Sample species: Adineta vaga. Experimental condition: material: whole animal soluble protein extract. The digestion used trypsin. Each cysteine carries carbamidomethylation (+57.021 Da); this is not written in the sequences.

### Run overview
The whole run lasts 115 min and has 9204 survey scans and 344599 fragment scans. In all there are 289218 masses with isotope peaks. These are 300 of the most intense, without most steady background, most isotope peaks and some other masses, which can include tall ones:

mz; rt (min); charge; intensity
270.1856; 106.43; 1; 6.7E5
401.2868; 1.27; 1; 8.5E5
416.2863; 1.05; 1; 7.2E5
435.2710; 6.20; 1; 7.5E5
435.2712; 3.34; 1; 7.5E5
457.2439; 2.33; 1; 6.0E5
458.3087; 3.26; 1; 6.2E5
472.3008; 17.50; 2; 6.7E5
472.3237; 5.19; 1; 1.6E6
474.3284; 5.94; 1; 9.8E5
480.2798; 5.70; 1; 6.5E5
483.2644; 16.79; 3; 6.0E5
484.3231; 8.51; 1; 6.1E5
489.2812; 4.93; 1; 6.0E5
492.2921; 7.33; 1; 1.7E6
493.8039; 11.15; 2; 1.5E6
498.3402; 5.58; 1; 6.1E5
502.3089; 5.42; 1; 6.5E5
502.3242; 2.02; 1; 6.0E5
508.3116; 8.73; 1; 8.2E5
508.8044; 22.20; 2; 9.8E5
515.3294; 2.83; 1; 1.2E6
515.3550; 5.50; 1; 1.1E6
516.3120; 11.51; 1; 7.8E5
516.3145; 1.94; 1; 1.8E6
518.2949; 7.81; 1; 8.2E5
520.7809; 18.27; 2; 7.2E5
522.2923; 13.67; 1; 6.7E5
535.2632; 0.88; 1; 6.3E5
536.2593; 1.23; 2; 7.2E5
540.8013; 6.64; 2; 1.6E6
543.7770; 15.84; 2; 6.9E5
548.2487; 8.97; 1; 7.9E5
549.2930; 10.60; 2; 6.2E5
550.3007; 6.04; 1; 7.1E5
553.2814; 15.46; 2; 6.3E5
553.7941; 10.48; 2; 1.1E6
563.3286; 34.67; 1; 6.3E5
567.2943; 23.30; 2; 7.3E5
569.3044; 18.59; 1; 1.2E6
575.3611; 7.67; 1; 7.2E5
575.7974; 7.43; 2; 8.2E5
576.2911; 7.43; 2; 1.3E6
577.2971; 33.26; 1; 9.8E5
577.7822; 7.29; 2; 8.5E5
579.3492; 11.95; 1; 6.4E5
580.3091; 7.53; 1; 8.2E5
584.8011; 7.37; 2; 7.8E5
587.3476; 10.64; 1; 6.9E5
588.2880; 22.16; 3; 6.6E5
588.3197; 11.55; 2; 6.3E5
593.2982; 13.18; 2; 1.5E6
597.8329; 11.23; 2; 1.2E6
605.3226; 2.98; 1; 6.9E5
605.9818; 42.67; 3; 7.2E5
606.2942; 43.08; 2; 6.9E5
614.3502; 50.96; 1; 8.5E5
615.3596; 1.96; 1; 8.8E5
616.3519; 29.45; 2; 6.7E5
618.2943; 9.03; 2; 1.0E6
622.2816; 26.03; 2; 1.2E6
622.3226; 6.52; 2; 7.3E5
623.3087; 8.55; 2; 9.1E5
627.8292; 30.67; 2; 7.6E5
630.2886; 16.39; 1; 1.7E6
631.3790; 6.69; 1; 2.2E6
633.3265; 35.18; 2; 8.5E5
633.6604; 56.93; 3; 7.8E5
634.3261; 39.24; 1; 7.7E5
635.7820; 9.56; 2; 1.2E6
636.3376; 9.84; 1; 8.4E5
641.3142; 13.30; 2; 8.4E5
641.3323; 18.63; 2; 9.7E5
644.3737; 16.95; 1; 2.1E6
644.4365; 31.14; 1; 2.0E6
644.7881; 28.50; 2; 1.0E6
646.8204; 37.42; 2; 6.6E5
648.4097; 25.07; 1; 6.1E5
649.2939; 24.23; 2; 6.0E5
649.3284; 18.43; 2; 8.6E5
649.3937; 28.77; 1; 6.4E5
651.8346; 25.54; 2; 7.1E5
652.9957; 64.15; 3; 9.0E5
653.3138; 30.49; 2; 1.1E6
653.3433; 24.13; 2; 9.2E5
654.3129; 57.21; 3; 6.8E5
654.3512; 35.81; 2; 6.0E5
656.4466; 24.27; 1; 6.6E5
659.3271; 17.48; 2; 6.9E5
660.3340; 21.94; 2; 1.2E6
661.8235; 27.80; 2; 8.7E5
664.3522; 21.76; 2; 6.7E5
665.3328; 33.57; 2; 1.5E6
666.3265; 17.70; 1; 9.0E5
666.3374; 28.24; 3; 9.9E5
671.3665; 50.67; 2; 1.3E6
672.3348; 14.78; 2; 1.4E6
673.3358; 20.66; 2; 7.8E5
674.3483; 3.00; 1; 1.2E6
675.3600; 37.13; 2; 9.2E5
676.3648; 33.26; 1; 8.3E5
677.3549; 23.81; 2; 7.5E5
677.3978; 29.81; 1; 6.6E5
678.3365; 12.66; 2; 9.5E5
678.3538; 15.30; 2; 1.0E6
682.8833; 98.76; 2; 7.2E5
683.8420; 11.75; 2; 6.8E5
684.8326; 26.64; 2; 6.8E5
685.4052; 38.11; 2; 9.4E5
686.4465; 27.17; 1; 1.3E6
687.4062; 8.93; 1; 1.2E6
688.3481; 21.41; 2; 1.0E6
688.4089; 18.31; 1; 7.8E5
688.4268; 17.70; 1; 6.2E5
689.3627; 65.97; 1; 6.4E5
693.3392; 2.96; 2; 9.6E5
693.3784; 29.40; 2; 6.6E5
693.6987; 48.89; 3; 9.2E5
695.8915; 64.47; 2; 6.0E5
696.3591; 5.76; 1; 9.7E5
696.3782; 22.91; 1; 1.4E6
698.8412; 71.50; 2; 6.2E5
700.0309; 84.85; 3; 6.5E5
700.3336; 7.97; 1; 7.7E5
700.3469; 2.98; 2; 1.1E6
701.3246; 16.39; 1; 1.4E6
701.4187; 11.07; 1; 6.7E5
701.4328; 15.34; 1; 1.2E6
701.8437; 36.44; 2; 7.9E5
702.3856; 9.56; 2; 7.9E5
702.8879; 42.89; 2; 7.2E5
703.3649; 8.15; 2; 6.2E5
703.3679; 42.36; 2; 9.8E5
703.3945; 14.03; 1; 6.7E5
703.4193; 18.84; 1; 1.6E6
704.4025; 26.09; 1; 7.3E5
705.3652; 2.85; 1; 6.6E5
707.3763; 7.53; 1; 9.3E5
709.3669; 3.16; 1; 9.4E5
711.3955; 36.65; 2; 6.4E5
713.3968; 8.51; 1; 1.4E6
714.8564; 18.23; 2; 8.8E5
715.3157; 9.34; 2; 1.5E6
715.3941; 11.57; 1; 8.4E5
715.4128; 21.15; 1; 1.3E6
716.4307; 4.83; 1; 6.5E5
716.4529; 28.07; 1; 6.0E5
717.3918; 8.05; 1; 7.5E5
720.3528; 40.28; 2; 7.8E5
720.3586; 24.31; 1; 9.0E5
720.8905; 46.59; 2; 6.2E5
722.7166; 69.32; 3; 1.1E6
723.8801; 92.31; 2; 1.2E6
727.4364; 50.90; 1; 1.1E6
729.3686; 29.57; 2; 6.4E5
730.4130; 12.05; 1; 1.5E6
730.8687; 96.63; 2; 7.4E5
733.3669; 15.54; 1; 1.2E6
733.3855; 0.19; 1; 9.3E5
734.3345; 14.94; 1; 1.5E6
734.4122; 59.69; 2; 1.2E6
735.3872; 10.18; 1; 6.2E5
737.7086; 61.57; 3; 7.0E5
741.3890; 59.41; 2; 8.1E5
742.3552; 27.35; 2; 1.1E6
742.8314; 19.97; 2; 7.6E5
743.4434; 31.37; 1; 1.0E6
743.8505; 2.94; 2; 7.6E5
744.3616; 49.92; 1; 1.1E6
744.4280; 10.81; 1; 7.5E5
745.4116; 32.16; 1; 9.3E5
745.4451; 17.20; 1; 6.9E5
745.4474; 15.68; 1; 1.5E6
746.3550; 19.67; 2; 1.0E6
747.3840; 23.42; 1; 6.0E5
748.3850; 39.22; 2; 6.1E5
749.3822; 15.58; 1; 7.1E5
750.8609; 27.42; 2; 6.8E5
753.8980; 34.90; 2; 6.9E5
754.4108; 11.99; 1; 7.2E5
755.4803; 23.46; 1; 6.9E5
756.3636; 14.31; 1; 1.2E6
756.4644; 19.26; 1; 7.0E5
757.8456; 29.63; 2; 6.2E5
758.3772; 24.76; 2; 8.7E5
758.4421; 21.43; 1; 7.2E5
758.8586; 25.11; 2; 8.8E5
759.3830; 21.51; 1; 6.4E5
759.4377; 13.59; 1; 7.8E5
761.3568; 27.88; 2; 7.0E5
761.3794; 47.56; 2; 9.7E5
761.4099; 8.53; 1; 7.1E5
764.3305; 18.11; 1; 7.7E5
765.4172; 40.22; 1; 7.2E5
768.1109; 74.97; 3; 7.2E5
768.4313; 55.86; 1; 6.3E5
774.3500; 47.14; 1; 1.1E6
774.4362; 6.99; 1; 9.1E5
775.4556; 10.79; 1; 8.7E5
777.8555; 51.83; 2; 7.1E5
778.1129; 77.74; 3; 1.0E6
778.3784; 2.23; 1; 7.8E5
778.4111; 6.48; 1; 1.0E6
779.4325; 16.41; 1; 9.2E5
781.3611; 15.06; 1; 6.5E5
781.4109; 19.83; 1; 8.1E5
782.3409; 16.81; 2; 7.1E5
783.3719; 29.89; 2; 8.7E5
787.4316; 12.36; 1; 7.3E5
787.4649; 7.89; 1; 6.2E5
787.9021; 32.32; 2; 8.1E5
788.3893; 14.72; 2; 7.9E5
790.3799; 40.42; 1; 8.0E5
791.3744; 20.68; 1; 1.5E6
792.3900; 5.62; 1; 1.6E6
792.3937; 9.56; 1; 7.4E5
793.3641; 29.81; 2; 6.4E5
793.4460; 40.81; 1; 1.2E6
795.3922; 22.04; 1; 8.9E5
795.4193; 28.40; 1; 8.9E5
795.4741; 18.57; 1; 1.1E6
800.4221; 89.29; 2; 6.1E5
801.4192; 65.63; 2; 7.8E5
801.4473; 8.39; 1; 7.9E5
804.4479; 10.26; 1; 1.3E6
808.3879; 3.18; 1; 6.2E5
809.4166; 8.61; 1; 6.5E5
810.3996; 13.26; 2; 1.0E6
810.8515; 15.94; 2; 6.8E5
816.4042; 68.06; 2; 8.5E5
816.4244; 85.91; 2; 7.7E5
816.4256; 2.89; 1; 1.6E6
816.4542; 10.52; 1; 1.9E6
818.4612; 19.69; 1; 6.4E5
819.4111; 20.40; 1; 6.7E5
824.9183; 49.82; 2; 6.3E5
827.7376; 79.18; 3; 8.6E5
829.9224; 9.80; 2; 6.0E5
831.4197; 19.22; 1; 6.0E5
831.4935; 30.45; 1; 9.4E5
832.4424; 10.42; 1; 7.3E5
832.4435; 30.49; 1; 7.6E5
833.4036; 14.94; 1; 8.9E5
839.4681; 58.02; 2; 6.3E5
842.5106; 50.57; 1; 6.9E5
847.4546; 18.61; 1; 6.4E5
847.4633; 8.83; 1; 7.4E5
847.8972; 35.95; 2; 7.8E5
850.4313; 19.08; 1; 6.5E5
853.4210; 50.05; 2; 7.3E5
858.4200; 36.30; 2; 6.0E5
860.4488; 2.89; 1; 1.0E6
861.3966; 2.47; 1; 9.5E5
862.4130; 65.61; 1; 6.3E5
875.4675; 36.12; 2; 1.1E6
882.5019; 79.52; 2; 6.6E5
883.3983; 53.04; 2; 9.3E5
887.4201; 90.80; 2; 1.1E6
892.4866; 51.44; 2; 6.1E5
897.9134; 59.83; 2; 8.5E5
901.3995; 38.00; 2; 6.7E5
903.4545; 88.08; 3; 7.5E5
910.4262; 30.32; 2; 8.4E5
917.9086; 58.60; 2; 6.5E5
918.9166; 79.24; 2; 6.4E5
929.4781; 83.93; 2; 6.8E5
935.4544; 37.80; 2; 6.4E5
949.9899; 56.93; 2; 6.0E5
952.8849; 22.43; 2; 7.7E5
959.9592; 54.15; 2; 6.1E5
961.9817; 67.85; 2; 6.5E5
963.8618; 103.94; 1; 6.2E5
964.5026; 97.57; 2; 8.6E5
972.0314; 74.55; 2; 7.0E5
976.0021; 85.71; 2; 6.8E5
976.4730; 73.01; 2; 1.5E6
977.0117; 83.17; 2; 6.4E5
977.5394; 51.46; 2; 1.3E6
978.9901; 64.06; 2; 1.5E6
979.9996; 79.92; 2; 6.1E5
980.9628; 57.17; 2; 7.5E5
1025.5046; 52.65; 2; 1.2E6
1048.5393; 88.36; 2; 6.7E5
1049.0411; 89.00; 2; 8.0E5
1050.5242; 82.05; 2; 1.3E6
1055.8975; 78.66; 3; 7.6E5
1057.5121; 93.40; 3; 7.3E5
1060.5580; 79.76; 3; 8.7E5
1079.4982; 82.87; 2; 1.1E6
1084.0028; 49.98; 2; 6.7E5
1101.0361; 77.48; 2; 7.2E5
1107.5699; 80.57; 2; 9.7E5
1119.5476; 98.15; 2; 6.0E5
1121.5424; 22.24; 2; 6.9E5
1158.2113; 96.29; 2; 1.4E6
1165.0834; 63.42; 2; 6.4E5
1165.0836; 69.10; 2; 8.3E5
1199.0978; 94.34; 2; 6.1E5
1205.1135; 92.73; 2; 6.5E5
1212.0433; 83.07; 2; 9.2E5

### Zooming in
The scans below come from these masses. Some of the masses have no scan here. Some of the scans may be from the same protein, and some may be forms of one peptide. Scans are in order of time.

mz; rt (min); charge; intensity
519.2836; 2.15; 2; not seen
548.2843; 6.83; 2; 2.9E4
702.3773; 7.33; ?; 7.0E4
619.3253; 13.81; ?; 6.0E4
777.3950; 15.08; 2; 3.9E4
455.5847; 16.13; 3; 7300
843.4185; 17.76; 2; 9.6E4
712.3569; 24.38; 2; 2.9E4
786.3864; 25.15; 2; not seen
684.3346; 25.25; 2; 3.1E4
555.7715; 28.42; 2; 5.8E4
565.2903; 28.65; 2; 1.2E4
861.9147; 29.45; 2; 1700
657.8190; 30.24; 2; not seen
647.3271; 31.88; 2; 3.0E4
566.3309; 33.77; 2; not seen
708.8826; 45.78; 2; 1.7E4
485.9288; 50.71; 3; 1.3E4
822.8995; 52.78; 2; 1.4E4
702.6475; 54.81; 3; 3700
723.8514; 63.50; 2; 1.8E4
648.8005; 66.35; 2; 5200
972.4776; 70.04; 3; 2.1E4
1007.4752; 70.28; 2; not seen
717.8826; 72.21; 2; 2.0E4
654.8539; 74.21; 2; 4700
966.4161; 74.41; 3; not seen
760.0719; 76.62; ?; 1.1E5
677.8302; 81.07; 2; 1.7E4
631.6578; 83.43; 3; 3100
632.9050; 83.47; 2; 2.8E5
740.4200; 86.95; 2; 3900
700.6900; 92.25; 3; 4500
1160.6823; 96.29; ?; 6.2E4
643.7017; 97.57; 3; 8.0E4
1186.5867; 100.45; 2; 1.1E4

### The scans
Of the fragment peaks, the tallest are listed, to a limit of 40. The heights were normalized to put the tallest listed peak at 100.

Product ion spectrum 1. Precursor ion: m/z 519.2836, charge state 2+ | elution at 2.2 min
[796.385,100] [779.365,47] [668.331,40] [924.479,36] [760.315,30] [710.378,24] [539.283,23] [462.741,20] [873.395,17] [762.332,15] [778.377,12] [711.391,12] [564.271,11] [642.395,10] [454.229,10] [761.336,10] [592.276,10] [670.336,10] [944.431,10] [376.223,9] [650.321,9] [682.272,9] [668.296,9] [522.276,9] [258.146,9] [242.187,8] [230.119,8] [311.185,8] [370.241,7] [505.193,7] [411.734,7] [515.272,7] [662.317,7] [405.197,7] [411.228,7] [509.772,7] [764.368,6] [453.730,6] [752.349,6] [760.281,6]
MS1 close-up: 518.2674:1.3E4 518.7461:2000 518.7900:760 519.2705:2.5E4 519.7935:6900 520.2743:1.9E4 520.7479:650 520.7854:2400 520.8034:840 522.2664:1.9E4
Assignments:
376.223,y3 +TQK
539.283,y4 +Y
668.331,y5 +E
796.385,y6 +Q
924.479,y7 +K
462.741,y7²⁺
242.187,b2 +LK
370.241,b3 +Q
258.146,y2-NH3
650.321,y5-H2O
778.377,y6-H2O
779.365,y6-NH3
453.730,y7-H2O²⁺
454.229,y7-NH3²⁺
Possible identities: {"LKQEYTQK": "99%"}
Protein: Nucleoprotein TPR (OKA104_LOCUS1765, A0A818HMU3, Adineta steineri)

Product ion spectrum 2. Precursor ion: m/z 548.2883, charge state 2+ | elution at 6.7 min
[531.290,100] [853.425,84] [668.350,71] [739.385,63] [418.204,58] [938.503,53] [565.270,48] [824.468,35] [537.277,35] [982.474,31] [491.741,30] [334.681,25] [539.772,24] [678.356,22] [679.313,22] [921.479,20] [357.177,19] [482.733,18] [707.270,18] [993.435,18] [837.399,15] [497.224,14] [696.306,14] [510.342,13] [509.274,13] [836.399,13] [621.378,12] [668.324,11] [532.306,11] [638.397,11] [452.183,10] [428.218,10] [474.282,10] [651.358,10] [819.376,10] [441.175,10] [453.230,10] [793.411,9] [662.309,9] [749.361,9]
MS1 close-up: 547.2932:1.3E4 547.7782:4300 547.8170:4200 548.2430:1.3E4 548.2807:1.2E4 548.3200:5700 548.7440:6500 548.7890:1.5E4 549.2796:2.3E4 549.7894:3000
Assignments:
418.204,y3 +NER
531.290,y4 +L
668.350,y5 +H
334.681,y5²⁺
739.385,y6 +A
853.425,y7 +N
982.474,y8 +E
491.741,y8²⁺
357.177,b3 +LEN
428.218,b4 +A
565.270,b5 +H
678.356,b6 +L
836.399,y7-NH3
482.733,y8-H2O²⁺
537.277,a5
539.772,p-NH3²⁺
Possible identities: {"LENAHLNER": "85%", "another sequence or form": "15%"}
Protein: Nucleoprotein TPR (OKA104_LOCUS1765, A0A818HMU3, Adineta steineri)
Apparently also in the isolation window: SANGEQHLLK/2 at m/z 548.79, with y4 510.342, y5 638.397, y7 824.468, y8 938.503

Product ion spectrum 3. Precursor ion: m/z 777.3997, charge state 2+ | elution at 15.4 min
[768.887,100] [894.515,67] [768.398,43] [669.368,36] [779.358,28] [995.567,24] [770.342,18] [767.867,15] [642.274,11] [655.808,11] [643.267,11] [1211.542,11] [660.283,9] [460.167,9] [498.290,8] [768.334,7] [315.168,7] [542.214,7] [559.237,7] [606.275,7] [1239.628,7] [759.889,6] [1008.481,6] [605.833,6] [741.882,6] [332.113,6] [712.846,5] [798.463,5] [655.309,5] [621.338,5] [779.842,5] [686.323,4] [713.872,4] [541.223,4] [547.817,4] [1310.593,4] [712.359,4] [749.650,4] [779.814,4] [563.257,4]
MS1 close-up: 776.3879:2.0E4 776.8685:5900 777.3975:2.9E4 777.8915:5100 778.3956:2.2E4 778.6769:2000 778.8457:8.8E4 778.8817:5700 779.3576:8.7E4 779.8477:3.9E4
Assignments:
315.168,y3 +PQA
669.368,y6 +PTR
894.515,y8 +PK
995.567,y9 +T
498.290,y9²⁺
547.817,y10²⁺ +V
460.167,b4
559.237,b5 +V
660.283,b6 +T
1239.628,b11
541.223,b5-H2O
542.214,b5-NH3
642.274,b6-H2O
643.267,b6-NH3
768.398,p-H2O²⁺
768.887,p-NH3²⁺
Possible identities: {"QSEDVTPKPTRPQA": "85%", "another sequence or form": "15%"}
Protein: Nucleoprotein TPR (OKA104_LOCUS1765, A0A818HMU3, Adineta steineri)

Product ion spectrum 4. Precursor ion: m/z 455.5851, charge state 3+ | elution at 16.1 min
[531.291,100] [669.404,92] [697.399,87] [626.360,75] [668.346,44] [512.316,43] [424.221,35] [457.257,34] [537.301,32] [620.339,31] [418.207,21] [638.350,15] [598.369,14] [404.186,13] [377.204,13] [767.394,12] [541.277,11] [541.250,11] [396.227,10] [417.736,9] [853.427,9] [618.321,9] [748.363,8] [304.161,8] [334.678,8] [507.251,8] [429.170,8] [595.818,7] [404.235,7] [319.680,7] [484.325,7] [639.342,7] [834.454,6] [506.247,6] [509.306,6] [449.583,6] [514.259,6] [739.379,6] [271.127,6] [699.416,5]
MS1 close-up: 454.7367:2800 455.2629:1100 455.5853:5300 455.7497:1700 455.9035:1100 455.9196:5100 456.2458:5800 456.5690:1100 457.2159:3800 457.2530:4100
Compared with scan 2, this peptide measures about 269.17 Da heavier. Shared peaks include that scan's y3, y4, y5, y5²⁺, y6 and y7. Shifted by that mass: that scan's b3 to 626.360 (b5 here), b4 to 697.399 (b6 here), b5 to 834.454 (b7 here).
Assignments:
304.161,y2 +ER
418.207,y3 +N
531.291,y4 +L
668.346,y5 +H
334.678,y5²⁺
739.379,y6 +A
853.427,y7 +N
512.316,b4
626.360,b5 +N
697.399,b6 +A
834.454,b7 +H
417.736,b7²⁺
595.818,b10²⁺ +LNE
514.259,y4-NH3
484.325,a4
598.369,a5
669.404,a6
449.583,p-H2O³⁺
Possible identities: {"IRLENAHLNER": "99%"}
Protein: Nucleoprotein TPR (OKA104_LOCUS1765, A0A818HMU3, Adineta steineri)

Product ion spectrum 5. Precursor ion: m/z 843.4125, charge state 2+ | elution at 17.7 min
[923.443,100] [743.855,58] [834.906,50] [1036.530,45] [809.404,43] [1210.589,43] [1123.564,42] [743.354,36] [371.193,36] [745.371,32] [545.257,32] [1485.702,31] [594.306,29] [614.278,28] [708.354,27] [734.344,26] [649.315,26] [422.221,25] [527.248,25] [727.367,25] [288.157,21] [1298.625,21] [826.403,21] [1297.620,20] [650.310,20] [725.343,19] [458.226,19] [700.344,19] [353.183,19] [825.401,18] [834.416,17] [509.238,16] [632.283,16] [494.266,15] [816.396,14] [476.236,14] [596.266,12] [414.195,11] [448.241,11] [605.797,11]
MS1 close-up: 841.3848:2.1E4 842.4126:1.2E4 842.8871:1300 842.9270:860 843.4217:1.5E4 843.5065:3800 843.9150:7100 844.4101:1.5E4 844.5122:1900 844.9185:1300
Assignments:
834.416,y7
1036.530,y9 +TT
1123.564,y10 +S
1210.589,y11 +S
605.797,y11²⁺
1297.620,y12 +S
649.315,y12²⁺
1485.702,y14 +TS
743.354,y14²⁺
476.236,b5
650.310,b7 +SS
734.344,y14-H2O²⁺
371.193,b4-H2O
458.226,b5-H2O
545.257,b6-H2O
632.283,b7-H2O
448.241,a5
834.906,p-NH3²⁺
743.855,y14²⁺ isotope
1298.625,y12 isotope
Possible identities: {"SLTSSSSTTQKSSD[Methyl]QK": "30%", "SLTSSSSTTQK[Methyl]SSDQK": "5%", "another sequence or form": "65%"}
Protein: CTF/NF-I domain-containing protein (IZO911_LOCUS16785, A0A814FMU5, Adineta steineri), if the peptide is right

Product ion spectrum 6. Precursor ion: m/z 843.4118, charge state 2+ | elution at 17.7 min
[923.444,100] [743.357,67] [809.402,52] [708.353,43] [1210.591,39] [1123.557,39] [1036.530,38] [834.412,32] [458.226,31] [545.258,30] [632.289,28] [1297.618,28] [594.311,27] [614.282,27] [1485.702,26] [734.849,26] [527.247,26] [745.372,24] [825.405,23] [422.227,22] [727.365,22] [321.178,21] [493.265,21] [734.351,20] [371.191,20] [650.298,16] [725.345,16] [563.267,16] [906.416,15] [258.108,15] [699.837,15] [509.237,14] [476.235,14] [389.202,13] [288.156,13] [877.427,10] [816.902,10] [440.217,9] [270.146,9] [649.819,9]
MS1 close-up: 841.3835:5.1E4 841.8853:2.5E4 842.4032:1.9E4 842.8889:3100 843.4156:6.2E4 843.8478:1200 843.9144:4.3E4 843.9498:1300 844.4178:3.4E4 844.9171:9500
Assignments:
1036.530,y9
1123.557,y10 +S
1210.591,y11 +S
1297.618,y12 +S
1485.702,y14 +TS
743.357,y14²⁺
389.202,b4
476.235,b5 +S
563.267,b6 +S
650.298,b7 +S
734.351,y14-H2O²⁺
371.191,b4-H2O
458.226,b5-H2O
545.258,b6-H2O
632.289,b7-H2O
834.412,p-H2O²⁺
258.108,int. D[Methyl]Q
734.849,y14-H2O²⁺ isotope
Possible identities: {"SLTSSSSTTQKSSD[Methyl]QK": "30%", "SLTSSSSTTQK[Methyl]SSDQK": "5%", "another sequence or form": "65%"}
Protein: CTF/NF-I domain-containing protein (IZO911_LOCUS16785, A0A814FMU5, Adineta steineri), if the peptide is right

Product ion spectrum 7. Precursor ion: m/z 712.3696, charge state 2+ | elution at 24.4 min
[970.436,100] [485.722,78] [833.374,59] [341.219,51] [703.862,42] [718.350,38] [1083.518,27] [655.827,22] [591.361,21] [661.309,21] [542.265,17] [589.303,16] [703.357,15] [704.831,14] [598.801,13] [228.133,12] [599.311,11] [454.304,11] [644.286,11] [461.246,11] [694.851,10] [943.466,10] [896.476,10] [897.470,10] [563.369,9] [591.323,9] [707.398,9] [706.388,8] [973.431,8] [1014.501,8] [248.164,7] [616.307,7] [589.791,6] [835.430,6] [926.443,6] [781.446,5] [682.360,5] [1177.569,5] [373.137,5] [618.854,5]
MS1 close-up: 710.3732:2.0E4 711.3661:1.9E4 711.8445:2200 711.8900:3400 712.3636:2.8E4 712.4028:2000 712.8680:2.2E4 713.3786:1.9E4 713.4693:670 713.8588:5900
Assignments:
461.246,y4
970.436,y8
485.722,y8²⁺
1083.518,y9 +I
542.265,y9²⁺
598.801,y10²⁺ +L
655.827,y11²⁺ +N
228.133,b2 +LN
341.219,b3 +L
454.304,b4 +I
616.307,b11-H2O²⁺
703.357,p-H2O²⁺
703.862,p-NH3²⁺
373.137,int. ND[Methyl]E
Possible identities: {"LNLIND[Methyl]EHATNR": "25%", "LNLINDE[Methyl]HATNR": "15%", "another sequence or form": "60%"}
Protein: Nucleoprotein TPR (OKA104_LOCUS1765, A0A818HMU3, Adineta steineri), if the peptide is right

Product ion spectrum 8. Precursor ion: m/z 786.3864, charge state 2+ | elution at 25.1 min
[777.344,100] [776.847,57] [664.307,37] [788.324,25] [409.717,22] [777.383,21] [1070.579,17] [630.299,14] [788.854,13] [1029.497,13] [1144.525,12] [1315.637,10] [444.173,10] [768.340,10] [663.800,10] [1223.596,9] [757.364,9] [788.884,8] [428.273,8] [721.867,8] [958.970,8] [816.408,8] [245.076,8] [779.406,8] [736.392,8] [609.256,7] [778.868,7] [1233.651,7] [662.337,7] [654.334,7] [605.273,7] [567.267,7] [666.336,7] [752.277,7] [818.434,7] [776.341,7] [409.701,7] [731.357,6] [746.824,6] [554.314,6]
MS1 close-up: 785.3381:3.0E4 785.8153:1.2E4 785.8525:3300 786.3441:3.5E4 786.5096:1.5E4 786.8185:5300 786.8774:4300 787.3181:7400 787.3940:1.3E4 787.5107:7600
Assignments:
554.314,y4
1029.497,y9
1144.525,y10 +D
721.867,y13²⁺ +KGL
816.408,b8
777.383,p-H2O²⁺
Possible identities: {"EKGLDSSVSDEIHR": "90%"}
Protein: PARP4 MVP-ID C-terminal domain-containing protein (OXD698_LOCUS14687, A0A818XI48, Adineta steineri)

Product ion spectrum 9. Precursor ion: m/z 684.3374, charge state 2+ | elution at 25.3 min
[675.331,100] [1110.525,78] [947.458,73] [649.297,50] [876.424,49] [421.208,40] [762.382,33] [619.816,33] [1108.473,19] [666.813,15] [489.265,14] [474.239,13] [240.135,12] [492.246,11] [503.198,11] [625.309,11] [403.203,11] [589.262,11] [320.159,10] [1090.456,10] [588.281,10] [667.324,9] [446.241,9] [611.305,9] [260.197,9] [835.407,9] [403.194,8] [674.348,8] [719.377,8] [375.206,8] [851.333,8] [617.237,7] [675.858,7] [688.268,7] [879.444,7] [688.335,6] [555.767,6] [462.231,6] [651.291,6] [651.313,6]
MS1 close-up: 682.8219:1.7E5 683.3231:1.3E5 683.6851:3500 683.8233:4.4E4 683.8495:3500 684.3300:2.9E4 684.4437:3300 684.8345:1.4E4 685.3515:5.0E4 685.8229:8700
Assignments:
260.197,y2 +LK
489.265,y4 +ND
649.297,y5 +C
762.382,y6 +I
876.424,y7 +N
947.458,y8 +A
474.239,y8²⁺
1110.525,y9 +Y
555.767,y9²⁺
619.816,y10²⁺ +K
421.208,b3 +EKY
492.246,b4 +A
719.377,b6 +NI
1108.473,b9 +CND
611.305,y10-NH3²⁺
240.135,b2-H2O
403.194,b3-H2O
588.281,b5-H2O
589.262,b5-NH3
1090.456,b9-H2O
675.331,p-H2O²⁺
Possible identities: {"EKYANICNDLK": "99%"}
Protein: PARP4 MVP-ID C-terminal domain-containing protein (OXD698_LOCUS14687, A0A818XI48, Adineta steineri)

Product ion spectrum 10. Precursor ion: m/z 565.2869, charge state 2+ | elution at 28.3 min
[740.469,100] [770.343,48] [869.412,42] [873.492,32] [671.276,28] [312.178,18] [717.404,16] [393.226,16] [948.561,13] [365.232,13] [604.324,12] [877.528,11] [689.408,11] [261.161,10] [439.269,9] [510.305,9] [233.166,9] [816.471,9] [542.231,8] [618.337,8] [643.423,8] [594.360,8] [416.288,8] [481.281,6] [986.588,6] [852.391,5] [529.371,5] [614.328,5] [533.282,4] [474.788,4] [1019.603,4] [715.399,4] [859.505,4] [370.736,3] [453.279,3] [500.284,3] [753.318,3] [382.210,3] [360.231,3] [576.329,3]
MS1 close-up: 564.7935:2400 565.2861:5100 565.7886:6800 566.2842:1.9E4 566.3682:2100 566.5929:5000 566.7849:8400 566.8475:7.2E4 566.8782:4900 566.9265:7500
Assignments:
312.178,y2 +HR
542.231,y4 +DD
671.276,y5 +E
770.343,y6 +V
869.412,y7 +V
261.161,b2 +FL
360.231,b3 +V
753.318,y6-NH3
852.391,y7-NH3
233.166,a2
Possible identities: {"FLVVEDDHR": "99%"}
Protein: Alpha/beta hydrolase (JYZ213_LOCUS16834, A0A814HZG6, Adineta steineri)

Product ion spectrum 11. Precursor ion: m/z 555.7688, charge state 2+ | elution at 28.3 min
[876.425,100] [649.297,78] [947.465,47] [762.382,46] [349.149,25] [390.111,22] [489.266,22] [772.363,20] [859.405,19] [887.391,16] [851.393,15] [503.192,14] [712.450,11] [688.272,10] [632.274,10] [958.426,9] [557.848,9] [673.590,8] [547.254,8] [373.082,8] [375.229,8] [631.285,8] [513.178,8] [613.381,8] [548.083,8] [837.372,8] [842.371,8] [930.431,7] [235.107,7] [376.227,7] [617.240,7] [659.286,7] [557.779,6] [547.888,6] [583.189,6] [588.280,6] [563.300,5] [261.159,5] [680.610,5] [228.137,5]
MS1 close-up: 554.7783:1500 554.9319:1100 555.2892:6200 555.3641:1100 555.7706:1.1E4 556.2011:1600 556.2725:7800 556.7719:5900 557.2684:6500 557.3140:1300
Relative to scan 9, this peptide measures about 257.14 Da lighter. Recurring here: that scan's y4, y5, y6, y7 and y8. Shifted by that mass: that scan's b4 to 235.107 (b2 here).
Assignments:
375.229,y3 +DLK
489.266,y4 +N
649.297,y5 +C
762.382,y6 +I
876.425,y7 +N
947.465,y8 +A
235.107,b2 +YA
349.149,b3 +N
631.285,y5-H2O
632.274,y5-NH3
859.405,y7-NH3
930.431,y8-NH3
547.254,p-NH3²⁺
390.111,int. CND
503.192,int. ICND
Possible identities: {"YANICNDLK": "98%"}
Protein: PARP4 MVP-ID C-terminal domain-containing protein (OXD698_LOCUS14687, A0A818XI48, Adineta steineri)

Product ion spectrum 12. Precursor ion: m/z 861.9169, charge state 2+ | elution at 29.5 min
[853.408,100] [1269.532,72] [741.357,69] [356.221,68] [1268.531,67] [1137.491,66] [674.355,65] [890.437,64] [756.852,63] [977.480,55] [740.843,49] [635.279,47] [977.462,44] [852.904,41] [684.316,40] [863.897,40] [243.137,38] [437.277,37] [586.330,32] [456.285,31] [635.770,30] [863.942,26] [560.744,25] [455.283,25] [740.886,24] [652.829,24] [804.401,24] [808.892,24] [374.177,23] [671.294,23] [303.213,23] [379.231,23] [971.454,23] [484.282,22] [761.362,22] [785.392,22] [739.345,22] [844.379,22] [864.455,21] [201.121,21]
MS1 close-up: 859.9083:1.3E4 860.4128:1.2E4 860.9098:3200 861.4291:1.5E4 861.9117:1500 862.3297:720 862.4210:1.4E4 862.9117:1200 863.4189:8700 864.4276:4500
Assignments:
303.213,y2 +KR
674.355,y5 +NEQ
890.437,y7 +SE
977.462,y8 +S
1137.491,y9 +C
1268.531,y10 +M
684.316,y11²⁺ +V
740.843,y12²⁺ +L
243.137,b2 +EL
356.221,b3 +L
455.283,b4 +V
586.330,b5 +M
785.392,y6-H2O
560.744,y9-NH3²⁺
437.277,b4-H2O
852.904,p-H2O²⁺
853.408,p-NH3²⁺
1269.532,y10 isotope
Possible identities: {"ELLVMCSSENEQKR": "99%"}
Protein: non-specific serine/threonine protein kinase (EDS130_LOCUS5645, A0A813TN94, Adineta ricciae)

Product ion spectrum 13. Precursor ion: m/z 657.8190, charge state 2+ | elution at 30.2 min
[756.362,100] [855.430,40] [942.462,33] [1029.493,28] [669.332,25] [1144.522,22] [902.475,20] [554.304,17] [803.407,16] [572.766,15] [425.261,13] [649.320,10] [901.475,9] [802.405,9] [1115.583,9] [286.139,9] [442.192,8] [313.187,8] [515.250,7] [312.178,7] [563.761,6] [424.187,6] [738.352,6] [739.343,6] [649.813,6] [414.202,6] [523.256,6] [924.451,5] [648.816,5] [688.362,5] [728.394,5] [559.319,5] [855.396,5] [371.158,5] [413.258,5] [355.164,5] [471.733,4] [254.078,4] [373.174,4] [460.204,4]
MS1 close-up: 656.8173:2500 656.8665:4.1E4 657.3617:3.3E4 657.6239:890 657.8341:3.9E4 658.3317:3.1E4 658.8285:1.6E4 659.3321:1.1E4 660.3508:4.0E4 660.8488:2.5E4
Against scan 8, the neutral mass is about 257.13 Da lighter. Recurring here: scan 8's y4, y9 and y10.
Assignments:
312.178,y2 +HR
425.261,y3 +I
554.304,y4 +E
669.332,y5 +D
756.362,y6 +S
855.430,y7 +V
942.462,y8 +S
471.733,y8²⁺
1029.493,y9 +S
515.250,y9²⁺
1144.522,y10 +D
572.766,y10²⁺
286.139,b3 +GLD
373.174,b4 +S
460.204,b5 +S
738.352,y6-H2O
739.343,y6-NH3
924.451,y8-H2O
563.761,y10-H2O²⁺
355.164,b4-H2O
442.192,b5-H2O
648.816,p-H2O²⁺
Possible identities: {"GLDSSVSDEIHR": "99%"}
Protein: PARP4 MVP-ID C-terminal domain-containing protein (OXD698_LOCUS14687, A0A818XI48, Adineta steineri)

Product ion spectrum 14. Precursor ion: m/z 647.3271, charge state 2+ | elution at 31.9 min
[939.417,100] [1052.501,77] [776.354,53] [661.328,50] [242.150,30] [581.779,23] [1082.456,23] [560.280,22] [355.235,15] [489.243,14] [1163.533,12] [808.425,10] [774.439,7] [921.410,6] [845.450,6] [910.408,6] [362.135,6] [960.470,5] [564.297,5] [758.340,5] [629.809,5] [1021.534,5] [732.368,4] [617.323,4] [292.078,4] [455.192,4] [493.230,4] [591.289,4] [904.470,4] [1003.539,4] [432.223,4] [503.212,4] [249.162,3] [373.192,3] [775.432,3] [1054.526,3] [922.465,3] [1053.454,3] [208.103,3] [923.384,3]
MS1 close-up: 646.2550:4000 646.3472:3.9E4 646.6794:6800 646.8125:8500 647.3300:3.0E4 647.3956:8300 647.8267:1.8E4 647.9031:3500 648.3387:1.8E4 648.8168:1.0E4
Assignments:
432.223,y3 +QER
489.243,y4 +G
560.280,y5 +A
661.328,y6 +T
776.354,y7 +D
939.417,y8 +Y
1052.501,y9 +I
242.150,b2 +LQ
355.235,b3 +I
758.340,y7-H2O
921.410,y8-H2O
1163.533,y10-NH3
581.779,y10-H2O²⁺
493.230,int. IYDT
Possible identities: {"LQIYDTAGQER": "99%"}
Protein: Uncharacterized protein (EDS130_LOCUS17667, A0A814KVJ5, Adineta ricciae)

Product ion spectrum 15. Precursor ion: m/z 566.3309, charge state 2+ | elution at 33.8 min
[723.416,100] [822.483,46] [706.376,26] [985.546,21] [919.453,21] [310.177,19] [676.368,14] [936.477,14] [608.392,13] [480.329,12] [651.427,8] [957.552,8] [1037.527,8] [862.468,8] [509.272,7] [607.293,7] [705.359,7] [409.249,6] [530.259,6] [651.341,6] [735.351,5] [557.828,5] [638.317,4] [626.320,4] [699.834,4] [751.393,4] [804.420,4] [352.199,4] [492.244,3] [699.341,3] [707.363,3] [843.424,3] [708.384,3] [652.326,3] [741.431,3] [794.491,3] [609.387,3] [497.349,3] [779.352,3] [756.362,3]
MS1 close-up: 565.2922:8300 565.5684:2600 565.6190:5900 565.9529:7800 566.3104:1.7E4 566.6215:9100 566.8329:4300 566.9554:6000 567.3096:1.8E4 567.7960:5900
Assignments: no ion series assigned
Possible identities: unassigned

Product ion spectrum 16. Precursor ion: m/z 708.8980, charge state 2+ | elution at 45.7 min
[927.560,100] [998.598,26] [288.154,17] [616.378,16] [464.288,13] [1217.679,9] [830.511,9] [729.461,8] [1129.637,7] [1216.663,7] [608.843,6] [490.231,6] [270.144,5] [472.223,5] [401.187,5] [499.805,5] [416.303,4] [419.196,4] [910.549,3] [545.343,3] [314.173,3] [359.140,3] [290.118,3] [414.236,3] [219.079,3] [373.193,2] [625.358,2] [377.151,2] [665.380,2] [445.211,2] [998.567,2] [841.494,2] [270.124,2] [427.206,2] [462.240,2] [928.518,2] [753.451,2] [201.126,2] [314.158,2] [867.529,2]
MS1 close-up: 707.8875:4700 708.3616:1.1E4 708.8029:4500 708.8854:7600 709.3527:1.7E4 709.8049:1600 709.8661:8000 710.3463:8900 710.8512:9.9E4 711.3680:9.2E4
Assignments:
416.303,y3 +LKR
545.343,y4 +E
616.378,y5 +A
729.461,y6 +I
830.511,y7 +T
927.560,y8 +P
464.288,y8²⁺
998.598,y9 +A
499.805,y9²⁺
1129.637,y10 +M
1216.663,y11 +S
608.843,y11²⁺
665.380,y12²⁺ +L
201.126,b2 +SL
288.154,b3 +S
419.196,b4 +M
490.231,b5 +A
910.549,y8-NH3
270.144,b3-H2O
401.187,b4-H2O
472.223,b5-H2O
462.240,a5
219.079,int. SM
290.118,int. SMA
314.173,int. IAE
625.358,int. PTIAEL
Possible identities: {"SLSMAPTIAELKR": "99%"}
Protein: EF-hand domain-containing protein (EDS130_LOCUS18489, A0A814M2X4, Adineta ricciae)

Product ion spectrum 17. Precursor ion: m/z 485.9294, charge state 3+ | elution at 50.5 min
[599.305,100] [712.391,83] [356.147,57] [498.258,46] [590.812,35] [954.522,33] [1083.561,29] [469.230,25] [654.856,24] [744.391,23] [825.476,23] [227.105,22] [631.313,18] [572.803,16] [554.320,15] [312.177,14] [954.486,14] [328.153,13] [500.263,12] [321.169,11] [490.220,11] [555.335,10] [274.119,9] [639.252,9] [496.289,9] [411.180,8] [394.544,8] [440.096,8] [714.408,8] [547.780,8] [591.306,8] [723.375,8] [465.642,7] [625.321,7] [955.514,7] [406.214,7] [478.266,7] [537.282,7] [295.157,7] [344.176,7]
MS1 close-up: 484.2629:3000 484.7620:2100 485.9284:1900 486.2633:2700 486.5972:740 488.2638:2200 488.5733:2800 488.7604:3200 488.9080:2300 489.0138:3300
Assignments:
599.305,y5
954.522,b8
1083.561,b9 +E
328.153,int. PET
Possible identities: {"MNQKVQKPETPR": "25%", "another sequence or form": "75%"}
Protein: Uncharacterized protein (EDS130_LOCUS46199, A0A815X7U7, Adineta ricciae), if the peptide is right

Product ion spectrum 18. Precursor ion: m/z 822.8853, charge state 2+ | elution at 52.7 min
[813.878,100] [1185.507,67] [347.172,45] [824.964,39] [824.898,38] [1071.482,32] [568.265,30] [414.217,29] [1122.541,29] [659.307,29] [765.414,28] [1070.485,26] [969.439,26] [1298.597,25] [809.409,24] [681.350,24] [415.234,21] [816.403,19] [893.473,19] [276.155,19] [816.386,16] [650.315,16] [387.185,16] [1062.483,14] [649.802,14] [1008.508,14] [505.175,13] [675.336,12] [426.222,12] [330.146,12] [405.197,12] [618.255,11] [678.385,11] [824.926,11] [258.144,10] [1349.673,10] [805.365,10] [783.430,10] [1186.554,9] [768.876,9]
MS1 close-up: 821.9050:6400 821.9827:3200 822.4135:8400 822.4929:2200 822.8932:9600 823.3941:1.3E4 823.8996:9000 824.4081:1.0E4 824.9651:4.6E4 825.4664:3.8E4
Assignments:
276.155,y2 +EK
405.197,y3 +E
568.265,y4 +Y
681.350,y5 +L
809.409,y6 +Q
969.439,y7 +C
1070.485,y8 +T
1185.507,y9 +D
1298.597,y10 +I
649.802,y10²⁺
347.172,b3 +QAF
258.144,y2-H2O
387.185,y3-H2O
330.146,b3-NH3
659.307,b6-NH3
813.878,p-H2O²⁺
505.175,int. DTCQ
1071.482,y8 isotope
Possible identities: {"QAFIDTCQLYEEK": "99%"}
Protein: F-box domain-containing protein (EDS130_LOCUS17050, A0A814JTG3, Adineta ricciae)

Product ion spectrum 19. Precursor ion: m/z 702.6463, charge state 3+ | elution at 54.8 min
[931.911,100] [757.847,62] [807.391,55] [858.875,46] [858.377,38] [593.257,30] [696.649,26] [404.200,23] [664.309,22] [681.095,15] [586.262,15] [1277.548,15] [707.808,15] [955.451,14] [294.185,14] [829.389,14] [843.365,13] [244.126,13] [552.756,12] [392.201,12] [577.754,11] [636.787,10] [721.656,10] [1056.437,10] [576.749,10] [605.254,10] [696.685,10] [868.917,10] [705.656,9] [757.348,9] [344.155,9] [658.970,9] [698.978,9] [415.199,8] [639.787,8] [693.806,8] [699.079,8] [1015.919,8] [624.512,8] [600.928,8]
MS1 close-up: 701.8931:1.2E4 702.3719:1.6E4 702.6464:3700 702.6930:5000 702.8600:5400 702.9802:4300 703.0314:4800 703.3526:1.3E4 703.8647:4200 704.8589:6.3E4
Assignments:
294.185,y2 +FK
807.391,y7
404.200,y7²⁺
1277.548,y10 +YCF
707.808,y11²⁺ +H
757.348,y12²⁺ +V
858.377,y14²⁺ +SD
931.911,y15²⁺ +F
664.309,y16³⁺ +K
244.126,b2 +DK
593.257,b5 +FSD
829.389,b7 +VH
415.199,b7²⁺
576.749,b9²⁺ +YC
696.649,p-H2O³⁺
858.875,y14²⁺ isotope
Possible identities: {"DKFSDVHYCFPGETEFK": "99%"}
Protein: Cupin type-2 domain-containing protein (OXD698_LOCUS45482, A0A820H7S7, Adineta steineri)

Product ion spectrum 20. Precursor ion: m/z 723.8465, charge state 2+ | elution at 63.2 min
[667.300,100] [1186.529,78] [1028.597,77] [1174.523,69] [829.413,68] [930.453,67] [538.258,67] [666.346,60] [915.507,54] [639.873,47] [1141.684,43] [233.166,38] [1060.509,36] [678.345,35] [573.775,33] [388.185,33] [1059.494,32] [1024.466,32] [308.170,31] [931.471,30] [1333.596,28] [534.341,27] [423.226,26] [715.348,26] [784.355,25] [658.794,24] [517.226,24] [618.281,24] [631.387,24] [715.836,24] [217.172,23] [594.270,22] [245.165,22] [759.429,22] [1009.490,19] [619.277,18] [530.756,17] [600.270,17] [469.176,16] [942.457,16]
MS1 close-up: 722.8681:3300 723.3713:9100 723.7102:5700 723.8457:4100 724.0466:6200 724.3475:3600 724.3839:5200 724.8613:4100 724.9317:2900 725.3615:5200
Assignments:
619.277,y5
930.453,y8 +IPT
517.226,b5
942.457,b9
1186.529,b11 +ED
Possible identities: {"SVDTNIPTNEDNK": "30%", "another sequence or form": "70%"}
Protein: WW domain-containing protein (EDS130_LOCUS25182, A0A814W0U1, Adineta ricciae), if the peptide is right

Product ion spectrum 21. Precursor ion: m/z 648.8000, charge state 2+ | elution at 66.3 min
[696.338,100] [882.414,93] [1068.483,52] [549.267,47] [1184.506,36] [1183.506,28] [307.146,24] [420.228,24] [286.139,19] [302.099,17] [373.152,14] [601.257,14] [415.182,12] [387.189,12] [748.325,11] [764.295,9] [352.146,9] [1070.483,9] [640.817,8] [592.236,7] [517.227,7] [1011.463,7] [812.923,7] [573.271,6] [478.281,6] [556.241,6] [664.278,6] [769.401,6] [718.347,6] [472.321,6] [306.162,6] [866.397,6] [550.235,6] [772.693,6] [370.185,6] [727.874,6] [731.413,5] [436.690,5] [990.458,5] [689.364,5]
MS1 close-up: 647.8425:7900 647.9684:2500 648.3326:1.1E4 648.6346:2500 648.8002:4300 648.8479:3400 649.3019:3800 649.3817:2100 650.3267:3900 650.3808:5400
Assignments:
307.146,y2 +CK
420.228,y3 +L
549.267,y4 +E
696.338,y5 +F
882.414,y6 +W
1011.463,y7 +E
1068.483,y8 +G
1183.506,y9 +D
286.139,b3 +LDG
415.182,b4 +E
601.257,b5 +W
748.325,b6 +F
990.458,b8 +EL
387.189,a4
302.099,int. DGE
373.152,int. GEW
550.235,int. FELC
592.236,int. EWFE
1184.506,y9 isotope
Possible identities: {"LDGEWFELCK": "99%"}
Protein: F-box domain-containing protein (EDS130_LOCUS17050, A0A814JTG3, Adineta ricciae)

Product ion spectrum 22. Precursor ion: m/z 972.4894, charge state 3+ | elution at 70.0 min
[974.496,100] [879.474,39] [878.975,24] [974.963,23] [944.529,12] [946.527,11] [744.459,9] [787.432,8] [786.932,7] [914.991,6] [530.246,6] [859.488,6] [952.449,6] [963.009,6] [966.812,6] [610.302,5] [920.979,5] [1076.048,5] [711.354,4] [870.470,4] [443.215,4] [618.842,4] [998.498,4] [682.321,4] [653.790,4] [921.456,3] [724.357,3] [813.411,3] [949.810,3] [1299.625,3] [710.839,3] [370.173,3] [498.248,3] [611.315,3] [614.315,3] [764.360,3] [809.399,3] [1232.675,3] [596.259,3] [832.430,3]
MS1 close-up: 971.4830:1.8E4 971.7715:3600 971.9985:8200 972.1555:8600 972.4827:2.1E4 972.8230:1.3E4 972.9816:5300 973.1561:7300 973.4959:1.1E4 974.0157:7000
Assignments:
744.459,y7
859.488,y8 +D
618.842,y11²⁺ +TYI
1076.048,y19²⁺
530.246,b5
764.360,b7 +FS
653.790,b12²⁺
1299.625,b23²⁺
596.259,b11-H2O²⁺
Possible identities: {"TELEGFSMKADPIMQTYIDKGELAVK at M+1": "70%", "another sequence or form": "30%"}
Protein: PARP4 MVP-ID C-terminal domain-containing protein (OXD698_LOCUS14687, A0A818XI48, Adineta steineri), if the peptide is right

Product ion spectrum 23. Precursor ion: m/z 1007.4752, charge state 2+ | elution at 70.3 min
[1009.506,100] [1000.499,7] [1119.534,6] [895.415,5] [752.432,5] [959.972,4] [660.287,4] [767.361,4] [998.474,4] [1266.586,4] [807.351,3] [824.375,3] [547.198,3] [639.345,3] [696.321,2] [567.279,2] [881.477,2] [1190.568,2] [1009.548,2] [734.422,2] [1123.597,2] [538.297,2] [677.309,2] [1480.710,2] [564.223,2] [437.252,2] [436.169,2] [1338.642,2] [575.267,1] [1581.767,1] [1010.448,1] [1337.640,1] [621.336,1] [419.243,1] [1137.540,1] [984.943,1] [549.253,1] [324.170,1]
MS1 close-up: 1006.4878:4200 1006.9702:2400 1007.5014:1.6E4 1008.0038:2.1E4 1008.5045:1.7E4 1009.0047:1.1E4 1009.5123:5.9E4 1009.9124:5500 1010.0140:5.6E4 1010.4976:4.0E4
Assignments:
575.267,y5
1119.534,y10
1190.568,y11 +A
1337.640,y12 +F
436.169,b3 +QCF
564.223,b4 +Q
677.309,b5 +L
824.375,b6 +F
895.415,b7 +A
547.198,b4-NH3
660.287,b5-NH3
807.351,b6-NH3
998.474,p-H2O²⁺
1338.642,y12 isotope
Possible identities: {"QCFQLFAPQGYVDTPDK": "90%"}
Protein: EF-hand domain-containing protein (EDS130_LOCUS18489, A0A814M2X4, Adineta ricciae)

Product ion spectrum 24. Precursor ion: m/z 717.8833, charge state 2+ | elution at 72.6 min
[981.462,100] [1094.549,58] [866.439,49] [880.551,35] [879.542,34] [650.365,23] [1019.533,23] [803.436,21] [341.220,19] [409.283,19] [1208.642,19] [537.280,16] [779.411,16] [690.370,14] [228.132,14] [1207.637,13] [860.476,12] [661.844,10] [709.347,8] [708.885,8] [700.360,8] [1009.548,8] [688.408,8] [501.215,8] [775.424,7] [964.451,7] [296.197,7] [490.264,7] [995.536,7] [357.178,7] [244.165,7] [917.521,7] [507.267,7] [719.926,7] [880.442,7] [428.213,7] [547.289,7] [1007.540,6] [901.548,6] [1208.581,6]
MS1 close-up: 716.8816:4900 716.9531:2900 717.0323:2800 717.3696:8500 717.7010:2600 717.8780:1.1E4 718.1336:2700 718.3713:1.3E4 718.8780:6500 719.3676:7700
Assignments:
537.280,y4
650.365,y5 +I
779.411,y6 +E
866.439,y7 +S
981.462,y8 +D
1094.549,y9 +L
1207.637,y10 +L
228.132,b2 +LN
341.220,b3 +L
964.451,y8-NH3
708.885,p-H2O²⁺
357.178,int. EIN
1208.642,y10 isotope
Possible identities: {"LNLLDSEINTFR": "99%"}
Protein: non-specific serine/threonine protein kinase (EDS130_LOCUS5645, A0A813TN94, Adineta ricciae)

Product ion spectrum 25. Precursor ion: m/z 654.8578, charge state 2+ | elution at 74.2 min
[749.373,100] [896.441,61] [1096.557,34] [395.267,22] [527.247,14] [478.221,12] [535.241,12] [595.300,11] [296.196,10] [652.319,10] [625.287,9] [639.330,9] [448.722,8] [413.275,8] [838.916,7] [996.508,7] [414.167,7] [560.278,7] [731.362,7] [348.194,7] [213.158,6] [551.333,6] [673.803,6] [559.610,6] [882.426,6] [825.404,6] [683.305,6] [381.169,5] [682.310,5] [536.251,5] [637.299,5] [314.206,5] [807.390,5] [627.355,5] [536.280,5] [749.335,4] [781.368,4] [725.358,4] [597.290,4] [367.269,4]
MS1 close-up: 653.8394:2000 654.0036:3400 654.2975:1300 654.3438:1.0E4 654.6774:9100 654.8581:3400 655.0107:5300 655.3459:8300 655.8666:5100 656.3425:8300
Assignments: no ion series assigned
Possible identities: no peptide assigned

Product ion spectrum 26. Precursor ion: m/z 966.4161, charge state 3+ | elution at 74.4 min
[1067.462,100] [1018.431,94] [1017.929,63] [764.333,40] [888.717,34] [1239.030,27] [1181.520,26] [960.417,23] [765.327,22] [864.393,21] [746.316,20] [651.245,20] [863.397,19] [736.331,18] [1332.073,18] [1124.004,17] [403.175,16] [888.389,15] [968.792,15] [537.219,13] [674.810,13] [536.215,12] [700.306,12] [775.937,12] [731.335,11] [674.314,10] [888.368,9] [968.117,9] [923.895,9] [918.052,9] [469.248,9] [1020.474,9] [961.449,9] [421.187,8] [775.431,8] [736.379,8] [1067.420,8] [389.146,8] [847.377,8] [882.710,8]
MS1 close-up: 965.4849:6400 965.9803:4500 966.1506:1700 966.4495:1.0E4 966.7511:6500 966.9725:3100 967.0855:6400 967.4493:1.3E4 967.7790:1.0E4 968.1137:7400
Assignments: no ion series assigned
Possible identities: unassigned

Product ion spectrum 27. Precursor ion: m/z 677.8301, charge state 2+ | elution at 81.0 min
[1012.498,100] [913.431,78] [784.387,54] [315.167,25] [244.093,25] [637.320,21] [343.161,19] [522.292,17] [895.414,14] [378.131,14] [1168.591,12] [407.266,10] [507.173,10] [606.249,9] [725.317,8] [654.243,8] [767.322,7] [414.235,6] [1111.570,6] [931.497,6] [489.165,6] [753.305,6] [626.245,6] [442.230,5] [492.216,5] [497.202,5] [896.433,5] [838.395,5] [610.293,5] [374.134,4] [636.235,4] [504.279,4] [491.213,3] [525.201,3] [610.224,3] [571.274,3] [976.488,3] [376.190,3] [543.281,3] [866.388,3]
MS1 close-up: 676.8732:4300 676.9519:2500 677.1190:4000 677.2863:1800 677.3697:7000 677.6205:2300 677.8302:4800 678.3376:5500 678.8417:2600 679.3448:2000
Assignments:
407.266,y3 +FLK
522.292,y4 +D
637.320,y5 +D
784.387,y6 +F
913.431,y7 +E
1012.498,y8 +V
1111.570,y9 +V
1168.591,y10 +G
244.093,b3 +EGG
343.161,b4 +V
442.230,b5 +V
571.274,b6 +E
504.279,y4-H2O
895.414,y7-H2O
315.167,a4
414.235,a5
543.281,a6
376.190,int. VEF
378.131,int. FDD
491.213,int. VEFD
507.173,int. EFDD
525.201,int. FDDF
Possible identities: {"EGGVVEFDDFLK": "65%", "DAGVVEFDDFLK": "20%"}

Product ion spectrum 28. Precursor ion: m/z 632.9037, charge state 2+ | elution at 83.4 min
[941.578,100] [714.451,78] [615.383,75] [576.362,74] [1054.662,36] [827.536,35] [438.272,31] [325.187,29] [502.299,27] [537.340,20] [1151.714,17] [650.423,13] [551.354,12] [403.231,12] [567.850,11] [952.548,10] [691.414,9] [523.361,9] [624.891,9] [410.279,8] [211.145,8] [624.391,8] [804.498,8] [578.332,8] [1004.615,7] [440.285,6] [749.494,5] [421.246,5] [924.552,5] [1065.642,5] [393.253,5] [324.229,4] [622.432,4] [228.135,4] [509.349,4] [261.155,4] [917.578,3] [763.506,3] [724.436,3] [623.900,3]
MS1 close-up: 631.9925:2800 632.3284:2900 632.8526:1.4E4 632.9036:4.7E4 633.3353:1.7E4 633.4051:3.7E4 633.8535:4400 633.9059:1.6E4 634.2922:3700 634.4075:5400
Assignments: no ion series assigned
Possible identities: no confident match

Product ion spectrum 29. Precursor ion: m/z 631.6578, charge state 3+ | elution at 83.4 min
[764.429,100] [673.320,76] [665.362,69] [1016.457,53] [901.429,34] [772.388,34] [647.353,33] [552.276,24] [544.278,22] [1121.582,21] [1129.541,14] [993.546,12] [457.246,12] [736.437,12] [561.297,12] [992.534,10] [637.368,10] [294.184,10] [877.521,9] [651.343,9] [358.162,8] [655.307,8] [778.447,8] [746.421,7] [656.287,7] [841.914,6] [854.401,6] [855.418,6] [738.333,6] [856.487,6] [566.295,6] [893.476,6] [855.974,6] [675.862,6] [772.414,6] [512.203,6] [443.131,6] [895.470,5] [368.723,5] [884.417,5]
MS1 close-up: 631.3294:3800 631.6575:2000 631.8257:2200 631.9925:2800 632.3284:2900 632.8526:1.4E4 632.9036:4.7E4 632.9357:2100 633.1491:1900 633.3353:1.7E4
Assignments:
294.184,y2 +FK
457.246,y3 +Y
544.278,y4 +S
673.320,y5 +E
772.388,y6 +V
901.429,y7 +E
1016.457,y8 +N[Deamidated]
1129.541,y9 +L
552.276,b5
665.362,b6 +L
764.429,b7 +V
877.521,b8 +L
992.534,b9 +N[Deamidated]
1121.582,b10 +E
561.297,b10²⁺
655.307,y5-H2O
656.287,y5-NH3
647.353,b6-H2O
746.421,b7-H2O
637.368,a6
736.437,a7
358.162,int. LN[Deamidated]E
Possible identities: {"VIDHSLVLN[Deamidated]EVESYFK": "99%"}
Protein: F-box domain-containing protein (EDS130_LOCUS17050, A0A814JTG3, Adineta ricciae)

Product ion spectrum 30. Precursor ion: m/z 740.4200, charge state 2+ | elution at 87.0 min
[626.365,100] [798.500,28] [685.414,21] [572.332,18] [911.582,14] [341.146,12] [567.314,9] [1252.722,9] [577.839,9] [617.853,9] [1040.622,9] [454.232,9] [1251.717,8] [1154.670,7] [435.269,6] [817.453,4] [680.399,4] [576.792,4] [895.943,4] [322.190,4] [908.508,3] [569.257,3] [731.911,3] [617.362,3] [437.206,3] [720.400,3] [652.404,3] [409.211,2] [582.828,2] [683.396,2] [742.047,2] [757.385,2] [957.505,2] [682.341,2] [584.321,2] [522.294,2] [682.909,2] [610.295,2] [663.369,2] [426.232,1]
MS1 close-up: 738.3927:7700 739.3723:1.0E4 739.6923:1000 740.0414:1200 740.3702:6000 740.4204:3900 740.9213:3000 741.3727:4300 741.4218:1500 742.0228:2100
Assignments:
322.190,y2 +FR
435.269,y3 +I
572.332,y4 +H
685.414,y5 +L
798.500,y6 +L
911.582,y7 +I
1040.622,y8 +E
1154.670,y9 +N
577.839,y9²⁺
1251.717,y10 +P
626.365,y10²⁺
682.909,y11²⁺ +I
569.257,b5
682.341,b6 +I
908.508,b8 +LL
617.362,y10-H2O²⁺
617.853,y10-NH3²⁺
731.911,p-NH3²⁺
341.146,int. PNE
454.232,int. IPNE
567.314,int. PNEIL
680.399,int. PNEILL
1252.722,y10 isotope
Possible identities: {"DIPNEILLHIFR": "99%"}
Protein: F-box domain-containing protein (EDS130_LOCUS17050, A0A814JTG3, Adineta ricciae)

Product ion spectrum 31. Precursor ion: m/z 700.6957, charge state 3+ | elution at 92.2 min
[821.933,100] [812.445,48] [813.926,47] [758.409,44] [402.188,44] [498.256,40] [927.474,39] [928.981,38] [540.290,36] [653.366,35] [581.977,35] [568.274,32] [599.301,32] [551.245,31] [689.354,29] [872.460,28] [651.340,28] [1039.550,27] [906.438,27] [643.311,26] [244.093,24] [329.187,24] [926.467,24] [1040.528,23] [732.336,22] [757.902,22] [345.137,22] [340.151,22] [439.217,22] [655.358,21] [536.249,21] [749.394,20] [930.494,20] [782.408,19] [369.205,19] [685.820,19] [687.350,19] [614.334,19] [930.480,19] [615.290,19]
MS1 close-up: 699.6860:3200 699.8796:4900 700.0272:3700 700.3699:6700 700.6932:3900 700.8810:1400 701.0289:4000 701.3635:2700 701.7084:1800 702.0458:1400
Assignments:
540.290,y4
653.366,y5 +L
926.467,y8 +DGT
1039.550,y9 +L
757.902,y13²⁺
821.933,y14²⁺ +Q
872.460,y15²⁺ +T
244.093,b3 +GAD
369.205,y6-NH3²⁺
749.394,y13-NH3²⁺
568.274,b6-H2O
782.408,b8-H2O
Possible identities: {"GADLTQLTNFLDGTLS[Formyl]HIR": "35%", "another sequence or form": "65%"}
Protein: Nucleoprotein TPR (OKA104_LOCUS1765, A0A818HMU3, Adineta steineri), if the peptide is right

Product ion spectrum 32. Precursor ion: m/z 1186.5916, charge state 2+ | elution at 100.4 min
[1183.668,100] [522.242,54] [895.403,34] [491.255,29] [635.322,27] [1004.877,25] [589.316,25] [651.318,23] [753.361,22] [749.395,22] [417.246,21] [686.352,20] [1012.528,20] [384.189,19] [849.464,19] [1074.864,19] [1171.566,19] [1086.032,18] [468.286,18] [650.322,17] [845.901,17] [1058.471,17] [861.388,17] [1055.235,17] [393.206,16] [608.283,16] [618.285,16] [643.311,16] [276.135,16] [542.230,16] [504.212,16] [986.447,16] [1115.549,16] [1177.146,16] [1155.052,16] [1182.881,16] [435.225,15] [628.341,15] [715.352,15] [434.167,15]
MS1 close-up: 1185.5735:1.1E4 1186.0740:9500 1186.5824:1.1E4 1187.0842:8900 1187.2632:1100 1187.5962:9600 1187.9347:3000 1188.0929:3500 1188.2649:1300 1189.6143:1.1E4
Assignments:
417.246,y3 +LER
1183.668,y11
522.242,b4
635.322,b5 +I
895.403,b7 +ME
1058.471,b8 +Y
Possible identities: {"NLYMIMEYMPGGDLITLLER": "90%"}
Protein: non-specific serine/threonine protein kinase (EDS130_LOCUS5645, A0A813TN94, Adineta ricciae)

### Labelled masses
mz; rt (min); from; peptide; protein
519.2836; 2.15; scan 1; LKQEYTQK; Nucleoprotein TPR (A0A818HMU3)
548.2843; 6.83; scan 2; LENAHLNER; Nucleoprotein TPR (A0A818HMU3)
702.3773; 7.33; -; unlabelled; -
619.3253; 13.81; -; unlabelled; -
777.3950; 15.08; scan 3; QSEDVTPKPTRPQA; Nucleoprotein TPR (A0A818HMU3)
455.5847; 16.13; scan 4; IRLENAHLNER; Nucleoprotein TPR (A0A818HMU3)
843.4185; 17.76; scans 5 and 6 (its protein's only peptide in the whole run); SLTSSSSTTQKSSD[Methyl]QK (only a guess); CTF/NF-I domain-containing protein (A0A814FMU5), if the peptide is right (rests on one peptide)
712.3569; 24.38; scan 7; LNLIND[Methyl]EHATNR (only a guess); Nucleoprotein TPR (A0A818HMU3), if the peptide is right
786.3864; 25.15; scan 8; EKGLDSSVSDEIHR; PARP4 MVP-ID C-terminal domain-containing protein (A0A818XI48)
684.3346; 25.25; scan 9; EKYANICNDLK; PARP4 MVP-ID C-terminal domain-containing protein (A0A818XI48)
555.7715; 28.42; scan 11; YANICNDLK; PARP4 MVP-ID C-terminal domain-containing protein (A0A818XI48)
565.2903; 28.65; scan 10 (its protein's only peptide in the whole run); FLVVEDDHR; Alpha/beta hydrolase (A0A814HZG6) (rests on one peptide)
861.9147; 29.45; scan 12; ELLVMCSSENEQKR; non-specific serine/threonine protein kinase (A0A813TN94)
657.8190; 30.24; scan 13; GLDSSVSDEIHR; PARP4 MVP-ID C-terminal domain-containing protein (A0A818XI48)
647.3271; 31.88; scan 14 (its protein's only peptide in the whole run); LQIYDTAGQER; Uncharacterized protein (A0A814KVJ5) (rests on one peptide)
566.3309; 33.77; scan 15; unlabelled; -
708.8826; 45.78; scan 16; SLSMAPTIAELKR; EF-hand domain-containing protein (A0A814M2X4)
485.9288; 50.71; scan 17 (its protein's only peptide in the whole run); MNQKVQKPETPR (only a guess); Uncharacterized protein (A0A815X7U7), if the peptide is right (rests on one peptide)
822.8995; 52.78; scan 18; QAFIDTCQLYEEK; F-box domain-containing protein (A0A814JTG3)
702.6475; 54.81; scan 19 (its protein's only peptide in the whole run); DKFSDVHYCFPGETEFK; Cupin type-2 domain-containing protein (A0A820H7S7) (rests on one peptide)
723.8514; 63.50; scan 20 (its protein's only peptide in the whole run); SVDTNIPTNEDNK (only a guess); WW domain-containing protein (A0A814W0U1), if the peptide is right (rests on one peptide)
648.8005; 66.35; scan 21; LDGEWFELCK; F-box domain-containing protein (A0A814JTG3)
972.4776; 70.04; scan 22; TELEGFSMKADPIMQTYIDKGELAVK at M+1 (uncertain); PARP4 MVP-ID C-terminal domain-containing protein (A0A818XI48), if the peptide is right
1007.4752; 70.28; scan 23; QCFQLFAPQGYVDTPDK; EF-hand domain-containing protein (A0A814M2X4)
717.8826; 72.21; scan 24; LNLLDSEINTFR; non-specific serine/threonine protein kinase (A0A813TN94)
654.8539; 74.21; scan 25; unlabelled; -
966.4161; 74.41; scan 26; unlabelled; -
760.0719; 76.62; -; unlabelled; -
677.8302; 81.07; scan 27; EGGVVEFDDFLK (uncertain); -
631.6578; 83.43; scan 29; VIDHSLVLN[Deamidated]EVESYFK; F-box domain-containing protein (A0A814JTG3)
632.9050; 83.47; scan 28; unlabelled; -
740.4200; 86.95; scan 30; DIPNEILLHIFR; F-box domain-containing protein (A0A814JTG3)
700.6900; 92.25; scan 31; GADLTQLTNFLDGTLS[Formyl]HIR (only a guess); Nucleoprotein TPR (A0A818HMU3), if the peptide is right
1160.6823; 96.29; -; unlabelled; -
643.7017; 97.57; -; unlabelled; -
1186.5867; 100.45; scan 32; NLYMIMEYMPGGDLITLLER; non-specific serine/threonine protein kinase (A0A813TN94)

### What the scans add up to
- Scans 1, 2, 3 and 4: 4 peptides of Nucleoprotein TPR (OKA104_LOCUS1765, A0A818HMU3, Adineta steineri). These scans cover residues 653-660, 880-890 and 1199-1212 of its 1506 residues. Scans 7 and 31 may belong here too.
- Scans 8, 9, 11 and 13: 4 peptides of PARP4 MVP-ID C-terminal domain-containing protein (OXD698_LOCUS14687, A0A818XI48, Adineta steineri). These scans cover residues 71-84 and 152-162 of its 182 residues. Scan 22 may belong here too.
- Scans 12, 24 and 32: 3 peptides of non-specific serine/threonine protein kinase (EDS130_LOCUS5645, A0A813TN94, Adineta ricciae). These scans cover residues 151-170, 954-965 and 1308-1321 of its 1381 residues.
- Scans 16 and 23: 2 peptides of EF-hand domain-containing protein (EDS130_LOCUS18489, A0A814M2X4, Adineta ricciae). These scans cover residues 15-31 and 38-50 of its 184 residues.
- Scans 18, 21, 29 and 30: 4 peptides of F-box domain-containing protein (EDS130_LOCUS17050, A0A814JTG3, Adineta ricciae). These scans cover residues 31-42, 238-253, 255-267 and 334-343 of its 495 residues.